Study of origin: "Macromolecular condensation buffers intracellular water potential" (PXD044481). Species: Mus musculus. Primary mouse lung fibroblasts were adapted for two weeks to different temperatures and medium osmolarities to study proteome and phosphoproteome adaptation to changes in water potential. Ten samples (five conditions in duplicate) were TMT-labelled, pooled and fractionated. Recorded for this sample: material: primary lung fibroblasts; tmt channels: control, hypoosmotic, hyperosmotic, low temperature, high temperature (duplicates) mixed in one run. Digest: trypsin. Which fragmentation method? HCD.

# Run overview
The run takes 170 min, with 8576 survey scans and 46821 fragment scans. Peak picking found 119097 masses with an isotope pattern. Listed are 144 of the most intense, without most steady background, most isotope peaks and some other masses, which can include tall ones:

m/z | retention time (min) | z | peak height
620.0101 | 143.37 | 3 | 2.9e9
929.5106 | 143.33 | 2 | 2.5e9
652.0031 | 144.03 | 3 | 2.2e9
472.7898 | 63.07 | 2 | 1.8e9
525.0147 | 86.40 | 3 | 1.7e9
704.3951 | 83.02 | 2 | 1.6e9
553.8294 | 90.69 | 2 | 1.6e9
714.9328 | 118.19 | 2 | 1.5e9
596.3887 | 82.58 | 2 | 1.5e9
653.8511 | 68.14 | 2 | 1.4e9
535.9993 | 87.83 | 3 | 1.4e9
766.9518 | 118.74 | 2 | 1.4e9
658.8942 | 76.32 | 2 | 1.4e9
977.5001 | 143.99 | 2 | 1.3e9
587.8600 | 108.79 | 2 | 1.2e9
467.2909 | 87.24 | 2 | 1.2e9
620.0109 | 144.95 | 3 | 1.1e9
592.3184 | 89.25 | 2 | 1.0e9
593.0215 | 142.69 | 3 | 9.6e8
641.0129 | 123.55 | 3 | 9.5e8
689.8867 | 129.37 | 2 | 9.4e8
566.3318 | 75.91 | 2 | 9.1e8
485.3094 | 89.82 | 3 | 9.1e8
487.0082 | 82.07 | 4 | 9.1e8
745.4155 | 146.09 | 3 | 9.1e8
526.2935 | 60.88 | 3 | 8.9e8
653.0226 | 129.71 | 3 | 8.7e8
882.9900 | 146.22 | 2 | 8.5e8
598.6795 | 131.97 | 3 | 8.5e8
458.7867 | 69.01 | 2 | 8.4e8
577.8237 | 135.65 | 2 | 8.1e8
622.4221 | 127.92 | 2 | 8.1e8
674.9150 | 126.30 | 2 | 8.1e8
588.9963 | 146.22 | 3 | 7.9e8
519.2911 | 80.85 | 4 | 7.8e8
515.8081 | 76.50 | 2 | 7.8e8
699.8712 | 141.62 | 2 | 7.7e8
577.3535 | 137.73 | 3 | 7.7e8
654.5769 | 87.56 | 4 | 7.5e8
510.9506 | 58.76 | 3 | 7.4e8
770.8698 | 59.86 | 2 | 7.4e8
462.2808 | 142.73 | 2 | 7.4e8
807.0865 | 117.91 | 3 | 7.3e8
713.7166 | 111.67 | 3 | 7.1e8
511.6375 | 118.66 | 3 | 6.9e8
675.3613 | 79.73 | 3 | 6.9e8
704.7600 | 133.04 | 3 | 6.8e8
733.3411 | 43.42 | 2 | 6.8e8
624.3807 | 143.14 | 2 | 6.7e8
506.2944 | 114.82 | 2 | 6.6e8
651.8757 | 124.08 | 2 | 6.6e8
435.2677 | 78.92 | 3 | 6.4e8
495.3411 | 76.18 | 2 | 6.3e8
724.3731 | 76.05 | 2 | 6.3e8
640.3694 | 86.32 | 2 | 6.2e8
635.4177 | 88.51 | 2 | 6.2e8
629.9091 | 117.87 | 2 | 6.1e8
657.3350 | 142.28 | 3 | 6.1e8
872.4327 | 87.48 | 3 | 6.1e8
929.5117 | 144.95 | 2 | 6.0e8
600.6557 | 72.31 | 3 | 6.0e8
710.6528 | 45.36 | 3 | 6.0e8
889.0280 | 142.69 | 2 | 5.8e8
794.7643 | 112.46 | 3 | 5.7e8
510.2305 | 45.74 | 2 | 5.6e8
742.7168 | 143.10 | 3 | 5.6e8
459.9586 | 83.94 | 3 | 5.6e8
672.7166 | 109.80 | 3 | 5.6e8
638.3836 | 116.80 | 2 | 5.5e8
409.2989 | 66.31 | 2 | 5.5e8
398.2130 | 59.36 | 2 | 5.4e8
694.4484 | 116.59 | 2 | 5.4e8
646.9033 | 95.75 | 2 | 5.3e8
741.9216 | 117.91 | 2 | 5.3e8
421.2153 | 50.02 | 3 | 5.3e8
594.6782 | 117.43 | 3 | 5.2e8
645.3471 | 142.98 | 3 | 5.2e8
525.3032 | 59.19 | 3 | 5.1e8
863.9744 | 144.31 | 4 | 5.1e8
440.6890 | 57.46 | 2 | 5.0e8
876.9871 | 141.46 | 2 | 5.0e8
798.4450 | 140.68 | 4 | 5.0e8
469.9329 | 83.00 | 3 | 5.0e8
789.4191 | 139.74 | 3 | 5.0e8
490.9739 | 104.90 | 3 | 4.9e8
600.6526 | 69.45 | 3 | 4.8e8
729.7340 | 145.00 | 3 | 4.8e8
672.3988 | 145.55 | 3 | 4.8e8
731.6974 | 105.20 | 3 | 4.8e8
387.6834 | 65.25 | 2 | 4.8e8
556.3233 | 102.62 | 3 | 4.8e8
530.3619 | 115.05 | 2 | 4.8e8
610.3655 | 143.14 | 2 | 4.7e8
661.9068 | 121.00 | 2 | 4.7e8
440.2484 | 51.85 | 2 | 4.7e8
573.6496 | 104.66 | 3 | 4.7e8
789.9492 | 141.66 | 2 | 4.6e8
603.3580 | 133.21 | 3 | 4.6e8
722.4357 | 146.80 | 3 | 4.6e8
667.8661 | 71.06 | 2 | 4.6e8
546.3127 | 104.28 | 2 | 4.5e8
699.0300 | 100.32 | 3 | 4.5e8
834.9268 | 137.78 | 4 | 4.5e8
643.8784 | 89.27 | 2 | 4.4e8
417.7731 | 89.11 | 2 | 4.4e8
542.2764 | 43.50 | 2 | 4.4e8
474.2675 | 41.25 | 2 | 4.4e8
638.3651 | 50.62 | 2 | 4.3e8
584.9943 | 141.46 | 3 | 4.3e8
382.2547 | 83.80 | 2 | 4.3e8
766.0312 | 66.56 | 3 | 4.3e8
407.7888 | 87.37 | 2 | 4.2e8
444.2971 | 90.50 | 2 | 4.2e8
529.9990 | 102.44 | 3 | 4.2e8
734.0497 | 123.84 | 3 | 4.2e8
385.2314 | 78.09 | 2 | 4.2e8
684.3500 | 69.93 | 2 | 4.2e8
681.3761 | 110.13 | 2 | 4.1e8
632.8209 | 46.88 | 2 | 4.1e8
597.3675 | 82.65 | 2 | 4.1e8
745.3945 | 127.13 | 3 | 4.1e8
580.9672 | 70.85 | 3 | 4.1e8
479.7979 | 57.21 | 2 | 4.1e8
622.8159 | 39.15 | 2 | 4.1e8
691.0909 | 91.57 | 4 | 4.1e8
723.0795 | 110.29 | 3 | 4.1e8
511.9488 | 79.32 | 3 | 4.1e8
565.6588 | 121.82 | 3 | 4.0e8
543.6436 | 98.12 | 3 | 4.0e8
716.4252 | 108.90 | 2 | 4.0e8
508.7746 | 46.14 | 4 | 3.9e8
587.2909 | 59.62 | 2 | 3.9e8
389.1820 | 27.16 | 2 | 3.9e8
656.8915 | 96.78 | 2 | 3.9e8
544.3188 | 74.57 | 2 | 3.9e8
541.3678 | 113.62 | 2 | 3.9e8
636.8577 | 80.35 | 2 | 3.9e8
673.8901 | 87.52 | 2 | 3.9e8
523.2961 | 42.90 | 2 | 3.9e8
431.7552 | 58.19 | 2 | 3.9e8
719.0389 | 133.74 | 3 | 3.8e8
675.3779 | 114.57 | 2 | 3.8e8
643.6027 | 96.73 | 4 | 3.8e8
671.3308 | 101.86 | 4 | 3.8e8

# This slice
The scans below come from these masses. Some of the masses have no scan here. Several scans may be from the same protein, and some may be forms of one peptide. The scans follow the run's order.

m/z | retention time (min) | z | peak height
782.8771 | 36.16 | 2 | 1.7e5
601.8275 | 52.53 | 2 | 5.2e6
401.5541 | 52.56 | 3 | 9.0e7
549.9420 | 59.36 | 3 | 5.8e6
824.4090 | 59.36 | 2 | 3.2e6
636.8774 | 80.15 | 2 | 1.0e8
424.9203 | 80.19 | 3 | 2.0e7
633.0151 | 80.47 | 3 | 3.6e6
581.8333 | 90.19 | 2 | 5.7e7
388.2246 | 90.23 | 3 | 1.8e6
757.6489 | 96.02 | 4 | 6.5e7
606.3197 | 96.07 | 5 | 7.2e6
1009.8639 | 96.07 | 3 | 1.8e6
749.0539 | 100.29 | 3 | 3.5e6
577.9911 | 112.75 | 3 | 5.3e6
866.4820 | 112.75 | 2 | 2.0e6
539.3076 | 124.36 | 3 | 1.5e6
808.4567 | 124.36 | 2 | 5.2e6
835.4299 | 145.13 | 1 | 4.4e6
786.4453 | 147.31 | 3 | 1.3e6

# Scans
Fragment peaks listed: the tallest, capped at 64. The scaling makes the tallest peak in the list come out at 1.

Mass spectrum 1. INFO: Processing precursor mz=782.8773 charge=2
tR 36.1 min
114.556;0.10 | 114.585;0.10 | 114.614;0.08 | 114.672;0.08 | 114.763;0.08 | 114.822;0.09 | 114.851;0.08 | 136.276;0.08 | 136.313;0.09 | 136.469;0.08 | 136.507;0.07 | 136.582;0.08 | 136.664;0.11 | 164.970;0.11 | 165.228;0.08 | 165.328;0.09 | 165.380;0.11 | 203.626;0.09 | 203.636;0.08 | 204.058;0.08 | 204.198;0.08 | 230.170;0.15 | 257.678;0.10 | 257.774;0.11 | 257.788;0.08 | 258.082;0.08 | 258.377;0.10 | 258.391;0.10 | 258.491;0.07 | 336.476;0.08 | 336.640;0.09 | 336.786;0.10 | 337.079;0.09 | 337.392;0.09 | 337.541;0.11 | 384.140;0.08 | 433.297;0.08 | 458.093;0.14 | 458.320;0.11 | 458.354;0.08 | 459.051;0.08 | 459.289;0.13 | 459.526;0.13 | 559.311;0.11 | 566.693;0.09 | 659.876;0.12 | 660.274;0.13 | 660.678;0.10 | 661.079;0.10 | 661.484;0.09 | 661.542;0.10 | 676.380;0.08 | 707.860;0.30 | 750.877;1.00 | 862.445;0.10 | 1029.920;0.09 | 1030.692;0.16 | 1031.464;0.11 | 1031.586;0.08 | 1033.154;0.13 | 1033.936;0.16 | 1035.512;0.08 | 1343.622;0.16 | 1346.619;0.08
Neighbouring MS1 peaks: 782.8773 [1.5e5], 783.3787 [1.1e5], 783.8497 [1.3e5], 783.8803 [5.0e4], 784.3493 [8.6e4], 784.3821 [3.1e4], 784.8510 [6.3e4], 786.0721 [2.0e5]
Fragment matches: 433.297 is y2+ | 676.380 is y4+ | 862.445 is y6+ | 559.311 is y8++ | 384.140 is b3-CH4SO+ | 750.877 is precursor-CH4SO++ | 230.170 is whole tag
Best hit: [Acetyl]-M[Oxidation]EEVRGENEGK[TMT6plex] [50%]; else none of these [50%]
Protein: Transcription elongation factor A protein-like 3 (Tceal3, Q8R0A5), if the peptide is right

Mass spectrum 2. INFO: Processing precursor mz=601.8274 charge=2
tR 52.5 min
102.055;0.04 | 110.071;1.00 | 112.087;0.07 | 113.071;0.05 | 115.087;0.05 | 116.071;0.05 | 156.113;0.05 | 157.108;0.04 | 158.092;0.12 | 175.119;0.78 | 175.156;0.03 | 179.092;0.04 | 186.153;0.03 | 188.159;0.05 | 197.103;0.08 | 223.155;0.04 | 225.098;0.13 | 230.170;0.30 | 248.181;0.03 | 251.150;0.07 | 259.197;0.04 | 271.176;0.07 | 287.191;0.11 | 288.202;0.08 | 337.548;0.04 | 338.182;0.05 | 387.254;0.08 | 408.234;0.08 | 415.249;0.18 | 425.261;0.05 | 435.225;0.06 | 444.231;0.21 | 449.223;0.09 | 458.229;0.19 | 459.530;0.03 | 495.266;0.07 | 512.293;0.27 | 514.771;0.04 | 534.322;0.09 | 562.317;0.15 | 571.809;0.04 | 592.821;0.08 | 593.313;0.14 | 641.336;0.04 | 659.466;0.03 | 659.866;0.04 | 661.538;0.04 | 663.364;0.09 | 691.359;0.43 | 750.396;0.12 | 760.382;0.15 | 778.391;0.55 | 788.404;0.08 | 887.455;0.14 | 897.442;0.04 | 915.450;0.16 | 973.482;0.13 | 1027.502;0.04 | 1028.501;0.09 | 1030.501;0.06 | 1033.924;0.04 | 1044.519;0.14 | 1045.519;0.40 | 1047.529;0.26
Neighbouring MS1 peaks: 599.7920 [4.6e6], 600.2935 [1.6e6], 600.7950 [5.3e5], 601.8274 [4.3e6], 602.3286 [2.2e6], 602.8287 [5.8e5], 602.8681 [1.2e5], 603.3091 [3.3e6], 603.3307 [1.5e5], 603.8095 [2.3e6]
Fragment matches: 175.119 is y1+ | 288.202 is y2+ | 425.261 is y3+ | 512.293 is y4+ | 641.336 is y5+ | 788.404 is y6+ | 287.191 is b1+ | 415.249 is b2+ | 562.317 is b3+ | 691.359 is b4+ | 778.391 is b5+ | 915.450 is b6+ | 458.229 is b6++ | 514.771 is b7++ | 157.108 is y1-H2O+ | 158.092 is y1-NH3+ | 271.176 is y2-NH3+ | 408.234 is y3-NH3+ | 495.266 is y4-NH3+ | 760.382 is b5-H2O+ | 897.442 is b6-H2O+ | 449.223 is b6-H2O++ | 259.197 is a1+ | 387.254 is a2+ | 534.322 is a3+ | 663.364 is a4+ | 750.396 is a5+ | 887.455 is a6+ | 592.821 is precursor-H2O++ | 593.313 is precursor-NH3++ | 197.103 is int(SH-CO) | 223.155 is int(HL-CO) | 225.098 is int(SH) | 251.150 is int(HL) | 338.182 is int(SHL) | 102.055 is imm(E) | 110.071 is imm(H) | 112.087 is imm(R-NH3) | 230.170 is whole tag
Best hit: [TMT6plex]-GQFESHLR [99%]
Protein: Acid ceramidase (Asah1, Q9WV54)

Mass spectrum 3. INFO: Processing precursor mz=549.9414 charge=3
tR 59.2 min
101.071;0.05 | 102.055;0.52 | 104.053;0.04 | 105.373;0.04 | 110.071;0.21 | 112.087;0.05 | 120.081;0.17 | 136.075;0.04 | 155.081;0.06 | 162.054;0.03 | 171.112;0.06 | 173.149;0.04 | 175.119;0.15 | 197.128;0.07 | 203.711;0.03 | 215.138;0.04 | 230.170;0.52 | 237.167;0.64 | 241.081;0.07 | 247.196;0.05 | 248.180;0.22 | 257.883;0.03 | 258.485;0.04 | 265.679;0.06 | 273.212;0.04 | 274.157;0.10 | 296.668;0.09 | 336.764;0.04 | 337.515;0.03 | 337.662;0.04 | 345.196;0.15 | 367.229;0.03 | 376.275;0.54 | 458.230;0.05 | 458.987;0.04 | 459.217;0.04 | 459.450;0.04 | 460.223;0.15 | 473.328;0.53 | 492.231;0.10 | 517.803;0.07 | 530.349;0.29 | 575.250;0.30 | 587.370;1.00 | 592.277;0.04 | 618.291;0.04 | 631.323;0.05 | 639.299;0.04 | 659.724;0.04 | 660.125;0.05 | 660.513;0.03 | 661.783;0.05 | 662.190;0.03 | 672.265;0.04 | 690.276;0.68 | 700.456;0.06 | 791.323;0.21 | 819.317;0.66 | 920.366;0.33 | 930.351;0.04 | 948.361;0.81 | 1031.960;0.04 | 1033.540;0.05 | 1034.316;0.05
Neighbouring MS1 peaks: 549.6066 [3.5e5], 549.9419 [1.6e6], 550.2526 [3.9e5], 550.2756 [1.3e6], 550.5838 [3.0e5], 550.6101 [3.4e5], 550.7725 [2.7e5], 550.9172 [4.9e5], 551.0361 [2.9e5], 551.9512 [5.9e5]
Fragment matches: 376.275 is y1+ | 473.328 is y2+ | 237.167 is y2++ | 530.349 is y3+ | 265.679 is y3++ | 587.370 is y4+ | 700.456 is y5+ | 345.196 is b1+ | 460.223 is b2+ | 575.250 is b3+ | 690.276 is b4+ | 819.317 is b5+ | 948.361 is b6+ | 672.265 is b4-H2O+ | 930.351 is b6-H2O+ | 791.323 is a5+ | 920.366 is a6+ | 155.081 is int(GP) | 171.112 is int(IG) | 102.055 is imm(E) | 230.170 is whole tag
Best hit: [TMT6plex]-DDDDEEIGGPK[TMT6plex] [99%]
Protein: N-alpha-acetyltransferase 15, NatA auxiliary subunit (Naa15, Q80UM3)

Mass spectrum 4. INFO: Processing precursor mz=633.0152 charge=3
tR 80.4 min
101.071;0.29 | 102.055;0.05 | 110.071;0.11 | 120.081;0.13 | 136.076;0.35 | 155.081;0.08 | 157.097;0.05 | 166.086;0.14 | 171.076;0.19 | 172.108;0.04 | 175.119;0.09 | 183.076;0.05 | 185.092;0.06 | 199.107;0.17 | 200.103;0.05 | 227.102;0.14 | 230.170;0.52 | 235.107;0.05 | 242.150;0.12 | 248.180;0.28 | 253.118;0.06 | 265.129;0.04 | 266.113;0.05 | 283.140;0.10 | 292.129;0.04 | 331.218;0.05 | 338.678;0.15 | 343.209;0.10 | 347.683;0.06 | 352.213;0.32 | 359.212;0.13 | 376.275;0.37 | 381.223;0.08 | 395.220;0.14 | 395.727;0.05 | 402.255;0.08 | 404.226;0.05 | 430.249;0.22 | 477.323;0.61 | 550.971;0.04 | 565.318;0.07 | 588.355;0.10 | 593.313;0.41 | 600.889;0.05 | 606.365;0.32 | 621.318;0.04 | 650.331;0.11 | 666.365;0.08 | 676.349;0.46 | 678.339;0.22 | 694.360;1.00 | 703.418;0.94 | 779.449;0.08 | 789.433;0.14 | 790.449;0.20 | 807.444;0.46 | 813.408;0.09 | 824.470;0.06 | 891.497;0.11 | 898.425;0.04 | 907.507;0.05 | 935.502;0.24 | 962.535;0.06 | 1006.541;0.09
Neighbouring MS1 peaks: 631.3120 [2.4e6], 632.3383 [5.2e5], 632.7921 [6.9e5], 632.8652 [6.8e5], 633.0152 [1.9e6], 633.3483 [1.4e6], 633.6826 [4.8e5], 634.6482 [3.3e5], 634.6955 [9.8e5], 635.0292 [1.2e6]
Fragment matches: 376.275 is y1+ | 477.323 is y2+ | 606.365 is y3+ | 703.418 is y4+ | 352.213 is y4++ | 790.449 is y5+ | 395.727 is y5++ | 891.497 is y6+ | 962.535 is y7+ | 359.212 is b1+ | 430.249 is b2+ | 593.313 is b3+ | 694.360 is b4+ | 807.444 is b5+ | 935.502 is b6+ | 1006.541 is b7+ | 588.355 is y3-H2O+ | 343.209 is y4-H2O++ | 676.349 is b4-H2O+ | 789.433 is b5-H2O+ | 331.218 is a1+ | 402.255 is a2+ | 565.318 is a3+ | 666.365 is a4+ | 779.449 is a5+ | 907.507 is a6+ | 157.097 is int(SP-CO) | 172.108 is int(QA-CO) | 185.092 is int(SP) | 199.107 is int(PE-CO) | 200.103 is int(QA) | 227.102 is int(PE) | 235.107 is int(AY) | 242.150 is int(LQ) | 101.071 is imm(Q) | 102.055 is imm(E) | 136.076 is imm(Y) | 230.170 is whole tag
Best hit: [TMT6plex]-EAYTLQATSPETK[TMT6plex] [99%]
Protein: Rho guanine nucleotide exchange factor 40 (Arhgef40, Q3UPH7)

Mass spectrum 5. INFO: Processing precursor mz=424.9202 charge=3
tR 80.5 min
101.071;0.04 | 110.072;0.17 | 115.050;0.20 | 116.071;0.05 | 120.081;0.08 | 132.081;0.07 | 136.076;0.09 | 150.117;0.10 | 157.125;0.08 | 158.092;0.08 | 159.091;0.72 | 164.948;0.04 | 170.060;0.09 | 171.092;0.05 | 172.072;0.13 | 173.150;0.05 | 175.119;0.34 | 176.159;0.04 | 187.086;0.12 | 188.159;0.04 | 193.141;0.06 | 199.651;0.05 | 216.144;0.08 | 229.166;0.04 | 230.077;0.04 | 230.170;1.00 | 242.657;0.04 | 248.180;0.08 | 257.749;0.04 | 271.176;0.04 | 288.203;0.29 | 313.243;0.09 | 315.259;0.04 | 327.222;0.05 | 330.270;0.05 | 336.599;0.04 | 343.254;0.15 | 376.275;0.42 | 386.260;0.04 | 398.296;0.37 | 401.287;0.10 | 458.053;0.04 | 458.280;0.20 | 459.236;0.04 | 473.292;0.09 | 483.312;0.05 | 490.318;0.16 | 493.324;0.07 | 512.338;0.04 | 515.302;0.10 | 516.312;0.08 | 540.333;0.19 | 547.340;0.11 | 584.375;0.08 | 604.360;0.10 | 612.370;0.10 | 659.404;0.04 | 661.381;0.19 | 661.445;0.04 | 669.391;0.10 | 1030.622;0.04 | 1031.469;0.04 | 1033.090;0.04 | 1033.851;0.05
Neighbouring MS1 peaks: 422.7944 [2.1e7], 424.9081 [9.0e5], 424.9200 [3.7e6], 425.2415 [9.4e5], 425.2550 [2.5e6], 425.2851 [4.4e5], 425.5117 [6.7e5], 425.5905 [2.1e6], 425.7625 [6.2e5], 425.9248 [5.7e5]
Fragment matches: 376.275 is y1+ | 490.318 is y2+ | 547.340 is y3+ | 604.360 is y4+ | 661.381 is y5+ | 327.222 is b1+ | 612.370 is b3+ | 669.391 is b4+ | 473.292 is y2-NH3+ | 398.296 is a2+ | 584.375 is a3+ | 172.072 is int(GGG) | 159.091 is imm(W) | 230.170 is whole tag
Best hit: [TMT6plex]-PVWGGGNK[TMT6plex] [99%]
Protein: Cysteine and glycine-rich protein 2 (Csrp2, P97314)

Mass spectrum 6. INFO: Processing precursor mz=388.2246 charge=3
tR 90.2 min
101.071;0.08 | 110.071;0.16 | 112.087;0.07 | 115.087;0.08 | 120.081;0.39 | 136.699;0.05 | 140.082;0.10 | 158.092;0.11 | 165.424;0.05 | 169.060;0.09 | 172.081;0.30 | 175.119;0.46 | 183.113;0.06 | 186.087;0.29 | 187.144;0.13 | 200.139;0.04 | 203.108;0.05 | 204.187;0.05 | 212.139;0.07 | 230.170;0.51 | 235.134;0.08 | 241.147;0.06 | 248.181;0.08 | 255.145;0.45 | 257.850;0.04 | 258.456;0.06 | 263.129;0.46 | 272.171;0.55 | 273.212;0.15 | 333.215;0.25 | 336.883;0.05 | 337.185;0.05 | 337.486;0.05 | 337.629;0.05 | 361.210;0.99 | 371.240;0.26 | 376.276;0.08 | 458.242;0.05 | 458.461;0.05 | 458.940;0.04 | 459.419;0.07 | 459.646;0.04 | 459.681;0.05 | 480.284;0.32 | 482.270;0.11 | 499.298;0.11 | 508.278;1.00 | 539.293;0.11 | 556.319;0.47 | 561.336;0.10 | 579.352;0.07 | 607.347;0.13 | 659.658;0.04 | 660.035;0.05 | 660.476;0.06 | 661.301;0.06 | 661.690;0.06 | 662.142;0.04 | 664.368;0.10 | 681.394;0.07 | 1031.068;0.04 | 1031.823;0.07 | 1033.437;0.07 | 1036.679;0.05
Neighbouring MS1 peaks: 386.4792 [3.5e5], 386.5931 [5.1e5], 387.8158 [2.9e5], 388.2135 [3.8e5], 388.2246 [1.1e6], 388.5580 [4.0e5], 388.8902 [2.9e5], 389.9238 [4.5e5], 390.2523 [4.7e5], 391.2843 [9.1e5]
Fragment matches: 175.119 is y1+ | 272.171 is y2+ | 371.240 is y3+ | 499.298 is y4+ | 556.319 is y5+ | 361.210 is b1+ | 508.278 is b2+ | 607.347 is b3+ | 664.368 is b4+ | 158.092 is y1-NH3+ | 255.145 is y2-NH3+ | 482.270 is y4-NH3+ | 539.293 is y5-NH3+ | 333.215 is a1+ | 480.284 is a2+ | 579.352 is a3+ | 186.087 is int(GQ) | 101.071 is imm(Q) | 112.087 is imm(R-NH3) | 120.081 is imm(F) | 230.170 is whole tag
Best hit: [TMT6plex]-MFVGQVPR [99%]
Protein: CUGBP Elav-like family member 1 (Celf1, P28659)

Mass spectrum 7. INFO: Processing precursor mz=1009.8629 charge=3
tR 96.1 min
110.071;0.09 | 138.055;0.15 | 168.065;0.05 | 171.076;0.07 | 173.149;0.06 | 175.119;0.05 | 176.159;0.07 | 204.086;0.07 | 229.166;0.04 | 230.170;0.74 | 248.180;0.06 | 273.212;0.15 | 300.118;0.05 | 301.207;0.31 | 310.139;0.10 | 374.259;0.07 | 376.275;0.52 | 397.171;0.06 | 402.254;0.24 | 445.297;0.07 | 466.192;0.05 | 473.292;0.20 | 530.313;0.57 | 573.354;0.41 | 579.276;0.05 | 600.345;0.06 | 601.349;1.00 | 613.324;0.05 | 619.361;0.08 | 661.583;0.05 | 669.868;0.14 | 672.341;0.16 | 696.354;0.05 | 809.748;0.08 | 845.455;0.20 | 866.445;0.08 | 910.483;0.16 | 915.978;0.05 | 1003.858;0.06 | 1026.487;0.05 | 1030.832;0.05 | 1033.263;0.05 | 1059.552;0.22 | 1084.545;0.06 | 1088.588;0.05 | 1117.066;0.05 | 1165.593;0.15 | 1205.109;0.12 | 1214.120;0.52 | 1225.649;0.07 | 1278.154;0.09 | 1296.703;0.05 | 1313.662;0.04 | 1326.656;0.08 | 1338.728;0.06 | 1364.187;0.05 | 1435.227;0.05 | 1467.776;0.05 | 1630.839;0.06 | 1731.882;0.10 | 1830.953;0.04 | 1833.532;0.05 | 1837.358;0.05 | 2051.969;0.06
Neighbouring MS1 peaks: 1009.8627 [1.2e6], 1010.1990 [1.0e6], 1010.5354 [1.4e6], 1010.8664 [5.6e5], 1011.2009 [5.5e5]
Fragment matches: 376.275 is y1+ | 619.361 is y3+ | 845.455 is y5+ | 1088.588 is y7+ | 1225.649 is y8+ | 613.324 is y8++ | 1338.728 is y9+ | 669.868 is y9++ | 1467.776 is y10+ | 1630.839 is y11+ | 1731.882 is y12+ | 866.445 is y12++ | 1830.953 is y13+ | 915.978 is y13++ | 1059.552 is y16++ | 1117.066 is y17++ | 1165.593 is y18++ | 1214.120 is y19++ | 1278.154 is y21++ | 1313.662 is y22++ | 1364.187 is y23++ | 301.207 is b1+ | 402.254 is b2+ | 473.292 is b3+ | 530.313 is b4+ | 601.349 is b5+ | 910.483 is b8+ | 1084.545 is b10+ | 1296.703 is b12+ | 1205.109 is b21++ | 1326.656 is b23++ | 273.212 is a1+ | 374.259 is a2+ | 445.297 is a3+ | 573.354 is a5+ | 1003.858 is precursor-H2O+++ | 300.118 is int(PDS) | 310.139 is int(PPD) | 397.171 is int(PPDS) | 110.071 is imm(H) | 230.170 is whole tag
Best hit: [TMT6plex]-ATAGAPPDSSLVTYELHSRPEQDK[TMT6plex] [99%]
Protein: Dynactin subunit 2 (Dctn2, Q99KJ8)

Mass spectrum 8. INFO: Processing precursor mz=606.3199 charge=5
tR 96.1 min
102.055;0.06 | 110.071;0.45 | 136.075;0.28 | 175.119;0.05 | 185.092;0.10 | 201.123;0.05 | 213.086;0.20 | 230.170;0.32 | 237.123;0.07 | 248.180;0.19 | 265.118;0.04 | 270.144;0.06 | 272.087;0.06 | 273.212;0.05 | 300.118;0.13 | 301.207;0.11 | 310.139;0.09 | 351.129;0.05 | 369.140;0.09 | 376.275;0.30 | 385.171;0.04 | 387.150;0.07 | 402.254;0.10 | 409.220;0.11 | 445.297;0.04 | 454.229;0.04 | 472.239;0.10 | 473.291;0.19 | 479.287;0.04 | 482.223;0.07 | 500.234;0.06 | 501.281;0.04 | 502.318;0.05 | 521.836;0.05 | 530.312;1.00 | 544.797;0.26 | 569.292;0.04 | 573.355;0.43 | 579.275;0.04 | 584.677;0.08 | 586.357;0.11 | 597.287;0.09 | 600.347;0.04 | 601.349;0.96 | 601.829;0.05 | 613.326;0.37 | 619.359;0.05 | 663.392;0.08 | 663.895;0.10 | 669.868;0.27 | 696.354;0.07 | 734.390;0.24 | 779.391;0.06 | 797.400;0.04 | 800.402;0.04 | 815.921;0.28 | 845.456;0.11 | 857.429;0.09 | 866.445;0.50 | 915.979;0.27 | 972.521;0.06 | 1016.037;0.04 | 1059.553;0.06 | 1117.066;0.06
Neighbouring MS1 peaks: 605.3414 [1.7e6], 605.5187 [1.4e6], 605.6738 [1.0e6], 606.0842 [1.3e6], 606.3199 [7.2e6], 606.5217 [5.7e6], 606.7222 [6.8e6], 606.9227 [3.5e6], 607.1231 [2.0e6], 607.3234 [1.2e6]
The same neutral mass as scan 7, at another charge and at about the same time. The peaks in common include scan 7's y3+, y5+, y8++, y9++, y12++, y13++, y16++ and y17++.
Fragment matches: 376.275 is y1+ | 619.359 is y3+ | 845.456 is y5+ | 501.281 is y6++ | 544.797 is y7++ | 613.326 is y8++ | 409.220 is y8+++ | 669.868 is y9++ | 734.390 is y10++ | 815.921 is y11++ | 866.445 is y12++ | 915.979 is y13++ | 972.521 is y14++ | 1016.037 is y15++ | 1059.553 is y16++ | 1117.066 is y17++ | 301.207 is b1+ | 402.254 is b2+ | 473.291 is b3+ | 530.312 is b4+ | 601.349 is b5+ | 273.212 is a1+ | 445.297 is a3+ | 502.318 is a4+ | 573.355 is a5+ | 185.092 is int(PD-CO) | 201.123 is int(SL) | 213.086 is int(PD) | 237.123 is int(TY-CO) | 265.118 is int(TY) | 300.118 is int(PDS) | 310.139 is int(PPD) | 387.150 is int(PDSS) | 500.234 is int(PDSSL) | 597.287 is int(PPDSSL) | 102.055 is imm(E) | 110.071 is imm(H) | 136.075 is imm(Y) | 230.170 is whole tag
Best hit: [TMT6plex]-ATAGAPPDSSLVTYELHSRPEQDK[TMT6plex] [99%]
Protein: Dynactin subunit 2 (Dctn2, Q99KJ8)

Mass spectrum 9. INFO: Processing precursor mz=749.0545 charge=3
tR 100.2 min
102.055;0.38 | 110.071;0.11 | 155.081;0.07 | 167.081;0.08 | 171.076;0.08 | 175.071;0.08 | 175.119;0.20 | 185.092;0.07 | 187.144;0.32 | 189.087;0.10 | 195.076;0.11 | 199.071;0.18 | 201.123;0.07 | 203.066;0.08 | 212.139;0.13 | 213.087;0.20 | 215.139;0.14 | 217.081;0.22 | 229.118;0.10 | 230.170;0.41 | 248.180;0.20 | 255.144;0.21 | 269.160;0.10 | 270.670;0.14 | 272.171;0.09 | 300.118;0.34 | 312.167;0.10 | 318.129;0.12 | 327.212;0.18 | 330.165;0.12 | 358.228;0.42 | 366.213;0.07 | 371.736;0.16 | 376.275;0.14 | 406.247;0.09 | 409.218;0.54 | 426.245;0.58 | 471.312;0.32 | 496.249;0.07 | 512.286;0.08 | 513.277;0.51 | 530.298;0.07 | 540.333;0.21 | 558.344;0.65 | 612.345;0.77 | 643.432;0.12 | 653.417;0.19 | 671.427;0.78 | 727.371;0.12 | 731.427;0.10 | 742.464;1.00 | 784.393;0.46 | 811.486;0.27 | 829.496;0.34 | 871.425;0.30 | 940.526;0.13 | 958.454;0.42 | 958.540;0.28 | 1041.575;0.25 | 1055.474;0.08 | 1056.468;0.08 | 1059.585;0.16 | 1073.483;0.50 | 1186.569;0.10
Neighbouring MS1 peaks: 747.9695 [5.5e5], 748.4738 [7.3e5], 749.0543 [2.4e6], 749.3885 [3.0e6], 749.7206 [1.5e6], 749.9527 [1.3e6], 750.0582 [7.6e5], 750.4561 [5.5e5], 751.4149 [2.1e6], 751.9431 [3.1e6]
Fragment matches: 175.119 is y1+ | 272.171 is y2+ | 426.245 is y4+ | 513.277 is y5+ | 612.345 is y6+ | 727.371 is y7+ | 784.393 is y8+ | 871.425 is y9+ | 958.454 is y10+ | 1073.483 is y11+ | 1186.569 is y12+ | 358.228 is b1+ | 471.312 is b2+ | 558.344 is b3+ | 671.427 is b4+ | 742.464 is b5+ | 829.496 is b6+ | 958.540 is b7+ | 1059.585 is b8+ | 255.144 is y2-NH3+ | 312.167 is y3-NH3+ | 409.218 is y4-NH3+ | 496.249 is y5-NH3+ | 1055.474 is y11-H2O+ | 540.333 is b3-H2O+ | 653.417 is b4-H2O+ | 811.486 is b6-H2O+ | 940.526 is b7-H2O+ | 1041.575 is b8-H2O+ | 643.432 is a4+ | 155.081 is int(PG) | 167.081 is int(SP-H2O) | 175.071 is int(SS) | 185.092 is int(SP) | 187.144 is int(TL-CO) | 189.087 is int(SE-CO) | 199.071 is int(SE-H2O) | 201.123 is int(IS) | 203.066 is int(DS) | 215.139 is int(TL) | 217.081 is int(SE) | 229.118 is int(LD) | 300.118 is int(SET-H2O) | 318.129 is int(SET) | 330.165 is int(TLD) | 102.055 is imm(E) | 230.170 is whole tag
Best hit: [TMT6plex]-QISLASETLDSSGDVSPGPR [99%]
Protein: Rho guanine nucleotide exchange factor 40 (Arhgef40, Q3UPH7)

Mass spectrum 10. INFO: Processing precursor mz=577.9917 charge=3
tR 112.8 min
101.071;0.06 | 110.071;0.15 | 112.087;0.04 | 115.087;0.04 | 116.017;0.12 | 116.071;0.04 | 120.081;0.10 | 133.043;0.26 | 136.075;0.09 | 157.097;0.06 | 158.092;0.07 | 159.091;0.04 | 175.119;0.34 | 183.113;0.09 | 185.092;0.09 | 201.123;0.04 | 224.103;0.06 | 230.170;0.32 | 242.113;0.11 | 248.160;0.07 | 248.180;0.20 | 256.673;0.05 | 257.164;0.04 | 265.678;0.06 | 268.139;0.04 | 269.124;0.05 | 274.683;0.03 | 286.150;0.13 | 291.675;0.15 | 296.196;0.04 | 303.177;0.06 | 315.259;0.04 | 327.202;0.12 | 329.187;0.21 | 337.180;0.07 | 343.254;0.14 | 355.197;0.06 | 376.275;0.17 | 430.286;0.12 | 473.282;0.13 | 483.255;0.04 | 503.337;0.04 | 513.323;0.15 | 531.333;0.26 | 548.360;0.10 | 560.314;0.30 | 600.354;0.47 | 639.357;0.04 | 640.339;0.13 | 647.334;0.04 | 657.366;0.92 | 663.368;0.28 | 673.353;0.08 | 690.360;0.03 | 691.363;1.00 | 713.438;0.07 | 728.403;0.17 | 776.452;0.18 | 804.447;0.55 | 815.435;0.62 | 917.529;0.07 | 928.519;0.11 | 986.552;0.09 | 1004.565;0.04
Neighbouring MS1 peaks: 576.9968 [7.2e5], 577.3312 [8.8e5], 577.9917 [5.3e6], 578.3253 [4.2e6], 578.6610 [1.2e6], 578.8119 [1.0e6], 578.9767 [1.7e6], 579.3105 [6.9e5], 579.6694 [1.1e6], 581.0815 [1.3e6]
Fragment matches: 175.119 is y1+ | 303.177 is y2+ | 473.282 is y4+ | 560.314 is y5+ | 657.366 is y6+ | 329.187 is y6++ | 728.403 is y7+ | 815.435 is y8+ | 928.519 is y9+ | 343.254 is b1+ | 430.286 is b2+ | 531.333 is b3+ | 691.363 is b4+ | 804.447 is b5+ | 917.529 is b6+ | 1004.565 is b7+ | 158.092 is y1-NH3+ | 286.150 is y2-NH3+ | 639.357 is y6-H2O+ | 640.339 is y6-NH3+ | 513.323 is b3-H2O+ | 673.353 is b4-H2O+ | 986.552 is b7-H2O+ | 315.259 is a1+ | 503.337 is a3+ | 663.368 is a4+ | 776.452 is a5+ | 157.097 is int(PS-CO) | 183.113 is int(LS-H2O) | 185.092 is int(PS) | 201.123 is int(LS) | 224.103 is int(PSG-H2O) | 242.113 is int(PSG) | 355.197 is int(PSGI) | 483.255 is int(PSGIQ) | 101.071 is imm(Q) | 112.087 is imm(R-NH3) | 133.043 is imm(C(cam)) | 230.170 is whole tag
Best hit: [TMT6plex]-LSTC[Carbamidomethyl]LLSAPSGIQR [99%]
Protein: Rho guanine nucleotide exchange factor 40 (Arhgef40, Q3UPH7)

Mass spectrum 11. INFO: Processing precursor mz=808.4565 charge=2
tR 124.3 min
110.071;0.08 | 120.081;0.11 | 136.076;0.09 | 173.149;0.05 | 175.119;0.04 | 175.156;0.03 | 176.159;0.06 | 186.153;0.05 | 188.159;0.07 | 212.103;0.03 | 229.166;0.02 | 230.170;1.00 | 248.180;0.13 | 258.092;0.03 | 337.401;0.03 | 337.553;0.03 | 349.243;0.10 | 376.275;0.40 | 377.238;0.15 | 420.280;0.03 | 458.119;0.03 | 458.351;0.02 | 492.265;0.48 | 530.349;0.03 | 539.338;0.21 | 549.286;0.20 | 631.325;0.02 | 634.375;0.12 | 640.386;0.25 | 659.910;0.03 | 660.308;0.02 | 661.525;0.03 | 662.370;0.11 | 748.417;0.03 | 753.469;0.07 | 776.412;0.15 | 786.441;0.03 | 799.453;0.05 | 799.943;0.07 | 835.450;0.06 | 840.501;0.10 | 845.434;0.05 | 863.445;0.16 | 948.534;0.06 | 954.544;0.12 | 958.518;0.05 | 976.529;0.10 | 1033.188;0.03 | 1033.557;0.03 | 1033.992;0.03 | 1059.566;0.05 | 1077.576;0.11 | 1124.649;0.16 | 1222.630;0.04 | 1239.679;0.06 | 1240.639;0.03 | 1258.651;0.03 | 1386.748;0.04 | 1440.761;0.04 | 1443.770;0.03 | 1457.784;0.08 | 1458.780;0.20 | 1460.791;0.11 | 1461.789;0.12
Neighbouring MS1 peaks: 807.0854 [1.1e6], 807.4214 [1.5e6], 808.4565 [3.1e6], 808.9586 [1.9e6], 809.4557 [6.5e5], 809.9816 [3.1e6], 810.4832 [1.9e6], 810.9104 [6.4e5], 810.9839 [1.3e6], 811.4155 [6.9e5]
Fragment matches: 376.275 is y1+ | 539.338 is y2+ | 640.386 is y3+ | 753.469 is y4+ | 840.501 is y5+ | 954.544 is y6+ | 1124.649 is y8+ | 1239.679 is y9+ | 377.238 is b1+ | 492.265 is b2+ | 549.286 is b3+ | 662.370 is b4+ | 776.412 is b5+ | 863.445 is b6+ | 976.529 is b7+ | 1077.576 is b8+ | 1240.639 is b9+ | 845.434 is b6-H2O+ | 958.518 is b7-H2O+ | 1059.566 is b8-H2O+ | 1222.630 is b9-H2O+ | 349.243 is a1+ | 634.375 is a4+ | 748.417 is a5+ | 835.450 is a6+ | 948.534 is a7+ | 799.453 is precursor-H2O++ | 799.943 is precursor-NH3++ | 120.081 is imm(F) | 136.076 is imm(Y) | 230.170 is whole tag
Best hit: [TMT6plex]-FDGLNSLTYK[TMT6plex] [99%]
Protein: Beta-1,4-galactosyltransferase 1 (B4galt1, P15535)

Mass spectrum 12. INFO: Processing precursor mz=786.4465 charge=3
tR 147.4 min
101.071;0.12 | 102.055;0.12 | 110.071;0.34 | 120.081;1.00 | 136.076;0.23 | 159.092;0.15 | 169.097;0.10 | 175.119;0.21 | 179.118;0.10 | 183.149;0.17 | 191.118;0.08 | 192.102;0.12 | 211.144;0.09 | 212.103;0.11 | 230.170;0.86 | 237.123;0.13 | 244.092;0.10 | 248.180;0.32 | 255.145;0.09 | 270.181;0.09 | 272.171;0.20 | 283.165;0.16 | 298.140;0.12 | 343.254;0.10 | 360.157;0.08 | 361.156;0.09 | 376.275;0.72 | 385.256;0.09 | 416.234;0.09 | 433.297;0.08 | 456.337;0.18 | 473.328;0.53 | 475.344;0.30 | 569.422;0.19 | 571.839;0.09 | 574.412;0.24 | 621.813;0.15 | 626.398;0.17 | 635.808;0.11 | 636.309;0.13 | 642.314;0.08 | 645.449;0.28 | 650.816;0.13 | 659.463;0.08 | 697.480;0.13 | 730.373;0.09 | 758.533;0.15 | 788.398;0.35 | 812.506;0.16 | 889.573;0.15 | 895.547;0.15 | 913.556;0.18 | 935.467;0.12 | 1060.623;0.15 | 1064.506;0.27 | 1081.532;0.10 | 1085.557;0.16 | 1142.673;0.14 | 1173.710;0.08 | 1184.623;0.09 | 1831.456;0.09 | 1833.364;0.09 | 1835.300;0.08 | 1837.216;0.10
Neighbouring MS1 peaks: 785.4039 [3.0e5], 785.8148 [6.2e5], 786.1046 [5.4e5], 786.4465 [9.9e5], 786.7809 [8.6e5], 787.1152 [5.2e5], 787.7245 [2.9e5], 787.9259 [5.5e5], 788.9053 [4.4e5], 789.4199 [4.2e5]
Fragment matches: 175.119 is y1+ | 272.171 is y2+ | 385.256 is y3+ | 626.398 is y6+ | 1085.557 is y10+ | 1184.623 is y11+ | 343.254 is b1+ | 456.337 is b2+ | 569.422 is b3+ | 697.480 is b4+ | 812.506 is b5+ | 913.556 is b6+ | 1060.623 is b7+ | 1173.710 is b8+ | 255.145 is y2-NH3+ | 895.547 is b6-H2O+ | 244.092 is int(DAG) | 101.071 is imm(Q) | 120.081 is imm(F) | 230.170 is whole tag
Best hit: [TMT6plex]-LLLQDTFLVTDQDAGLLPR [99%]
Protein: Triple functional domain protein (Trio, Q0KL02)

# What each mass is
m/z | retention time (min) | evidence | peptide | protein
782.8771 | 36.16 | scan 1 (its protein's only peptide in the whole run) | [Acetyl]-M[Oxidation]EEVRGENEGK[TMT6plex] (uncertain) | Tceal3, if the peptide is right (rests on one peptide)
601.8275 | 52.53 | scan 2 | [TMT6plex]-GQFESHLR | Asah1
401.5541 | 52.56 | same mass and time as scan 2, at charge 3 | [TMT6plex]-GQFESHLR | Asah1
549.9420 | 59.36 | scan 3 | [TMT6plex]-DDDDEEIGGPK[TMT6plex] | Naa15
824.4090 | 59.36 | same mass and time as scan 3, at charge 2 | [TMT6plex]-DDDDEEIGGPK[TMT6plex] | Naa15
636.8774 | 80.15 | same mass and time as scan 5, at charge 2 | [TMT6plex]-PVWGGGNK[TMT6plex] | Csrp2
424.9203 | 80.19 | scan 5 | [TMT6plex]-PVWGGGNK[TMT6plex] | Csrp2
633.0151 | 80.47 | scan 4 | [TMT6plex]-EAYTLQATSPETK[TMT6plex] | Arhgef40
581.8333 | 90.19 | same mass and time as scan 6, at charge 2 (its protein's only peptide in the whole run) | [TMT6plex]-MFVGQVPR | Celf1 (rests on one peptide)
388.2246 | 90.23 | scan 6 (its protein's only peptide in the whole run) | [TMT6plex]-MFVGQVPR | Celf1 (rests on one peptide)
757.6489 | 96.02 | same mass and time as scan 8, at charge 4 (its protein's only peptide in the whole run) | [TMT6plex]-ATAGAPPDSSLVTYELHSRPEQDK[TMT6plex] | Dctn2 (rests on one peptide)
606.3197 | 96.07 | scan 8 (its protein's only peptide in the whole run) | [TMT6plex]-ATAGAPPDSSLVTYELHSRPEQDK[TMT6plex] | Dctn2 (rests on one peptide)
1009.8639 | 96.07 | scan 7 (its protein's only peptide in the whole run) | [TMT6plex]-ATAGAPPDSSLVTYELHSRPEQDK[TMT6plex] | Dctn2 (rests on one peptide)
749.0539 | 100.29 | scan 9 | [TMT6plex]-QISLASETLDSSGDVSPGPR | Arhgef40
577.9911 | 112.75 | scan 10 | [TMT6plex]-LSTC[Carbamidomethyl]LLSAPSGIQR | Arhgef40
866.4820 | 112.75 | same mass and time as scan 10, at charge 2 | [TMT6plex]-LSTC[Carbamidomethyl]LLSAPSGIQR | Arhgef40
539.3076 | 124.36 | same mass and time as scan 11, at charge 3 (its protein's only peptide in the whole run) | [TMT6plex]-FDGLNSLTYK[TMT6plex] | B4galt1 (rests on one peptide)
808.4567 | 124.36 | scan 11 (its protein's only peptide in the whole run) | [TMT6plex]-FDGLNSLTYK[TMT6plex] | B4galt1 (rests on one peptide)
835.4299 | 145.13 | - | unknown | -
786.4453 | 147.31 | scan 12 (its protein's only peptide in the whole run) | [TMT6plex]-LLLQDTFLVTDQDAGLLPR | Trio (rests on one peptide)

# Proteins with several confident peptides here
- Scans 4, 9 and 10: 3 peptides of Rho guanine nucleotide exchange factor 40 (Arhgef40, Q3UPH7). These scans cover residues 162-175, 1346-1358 and 1457-1476 of its 1517 residues.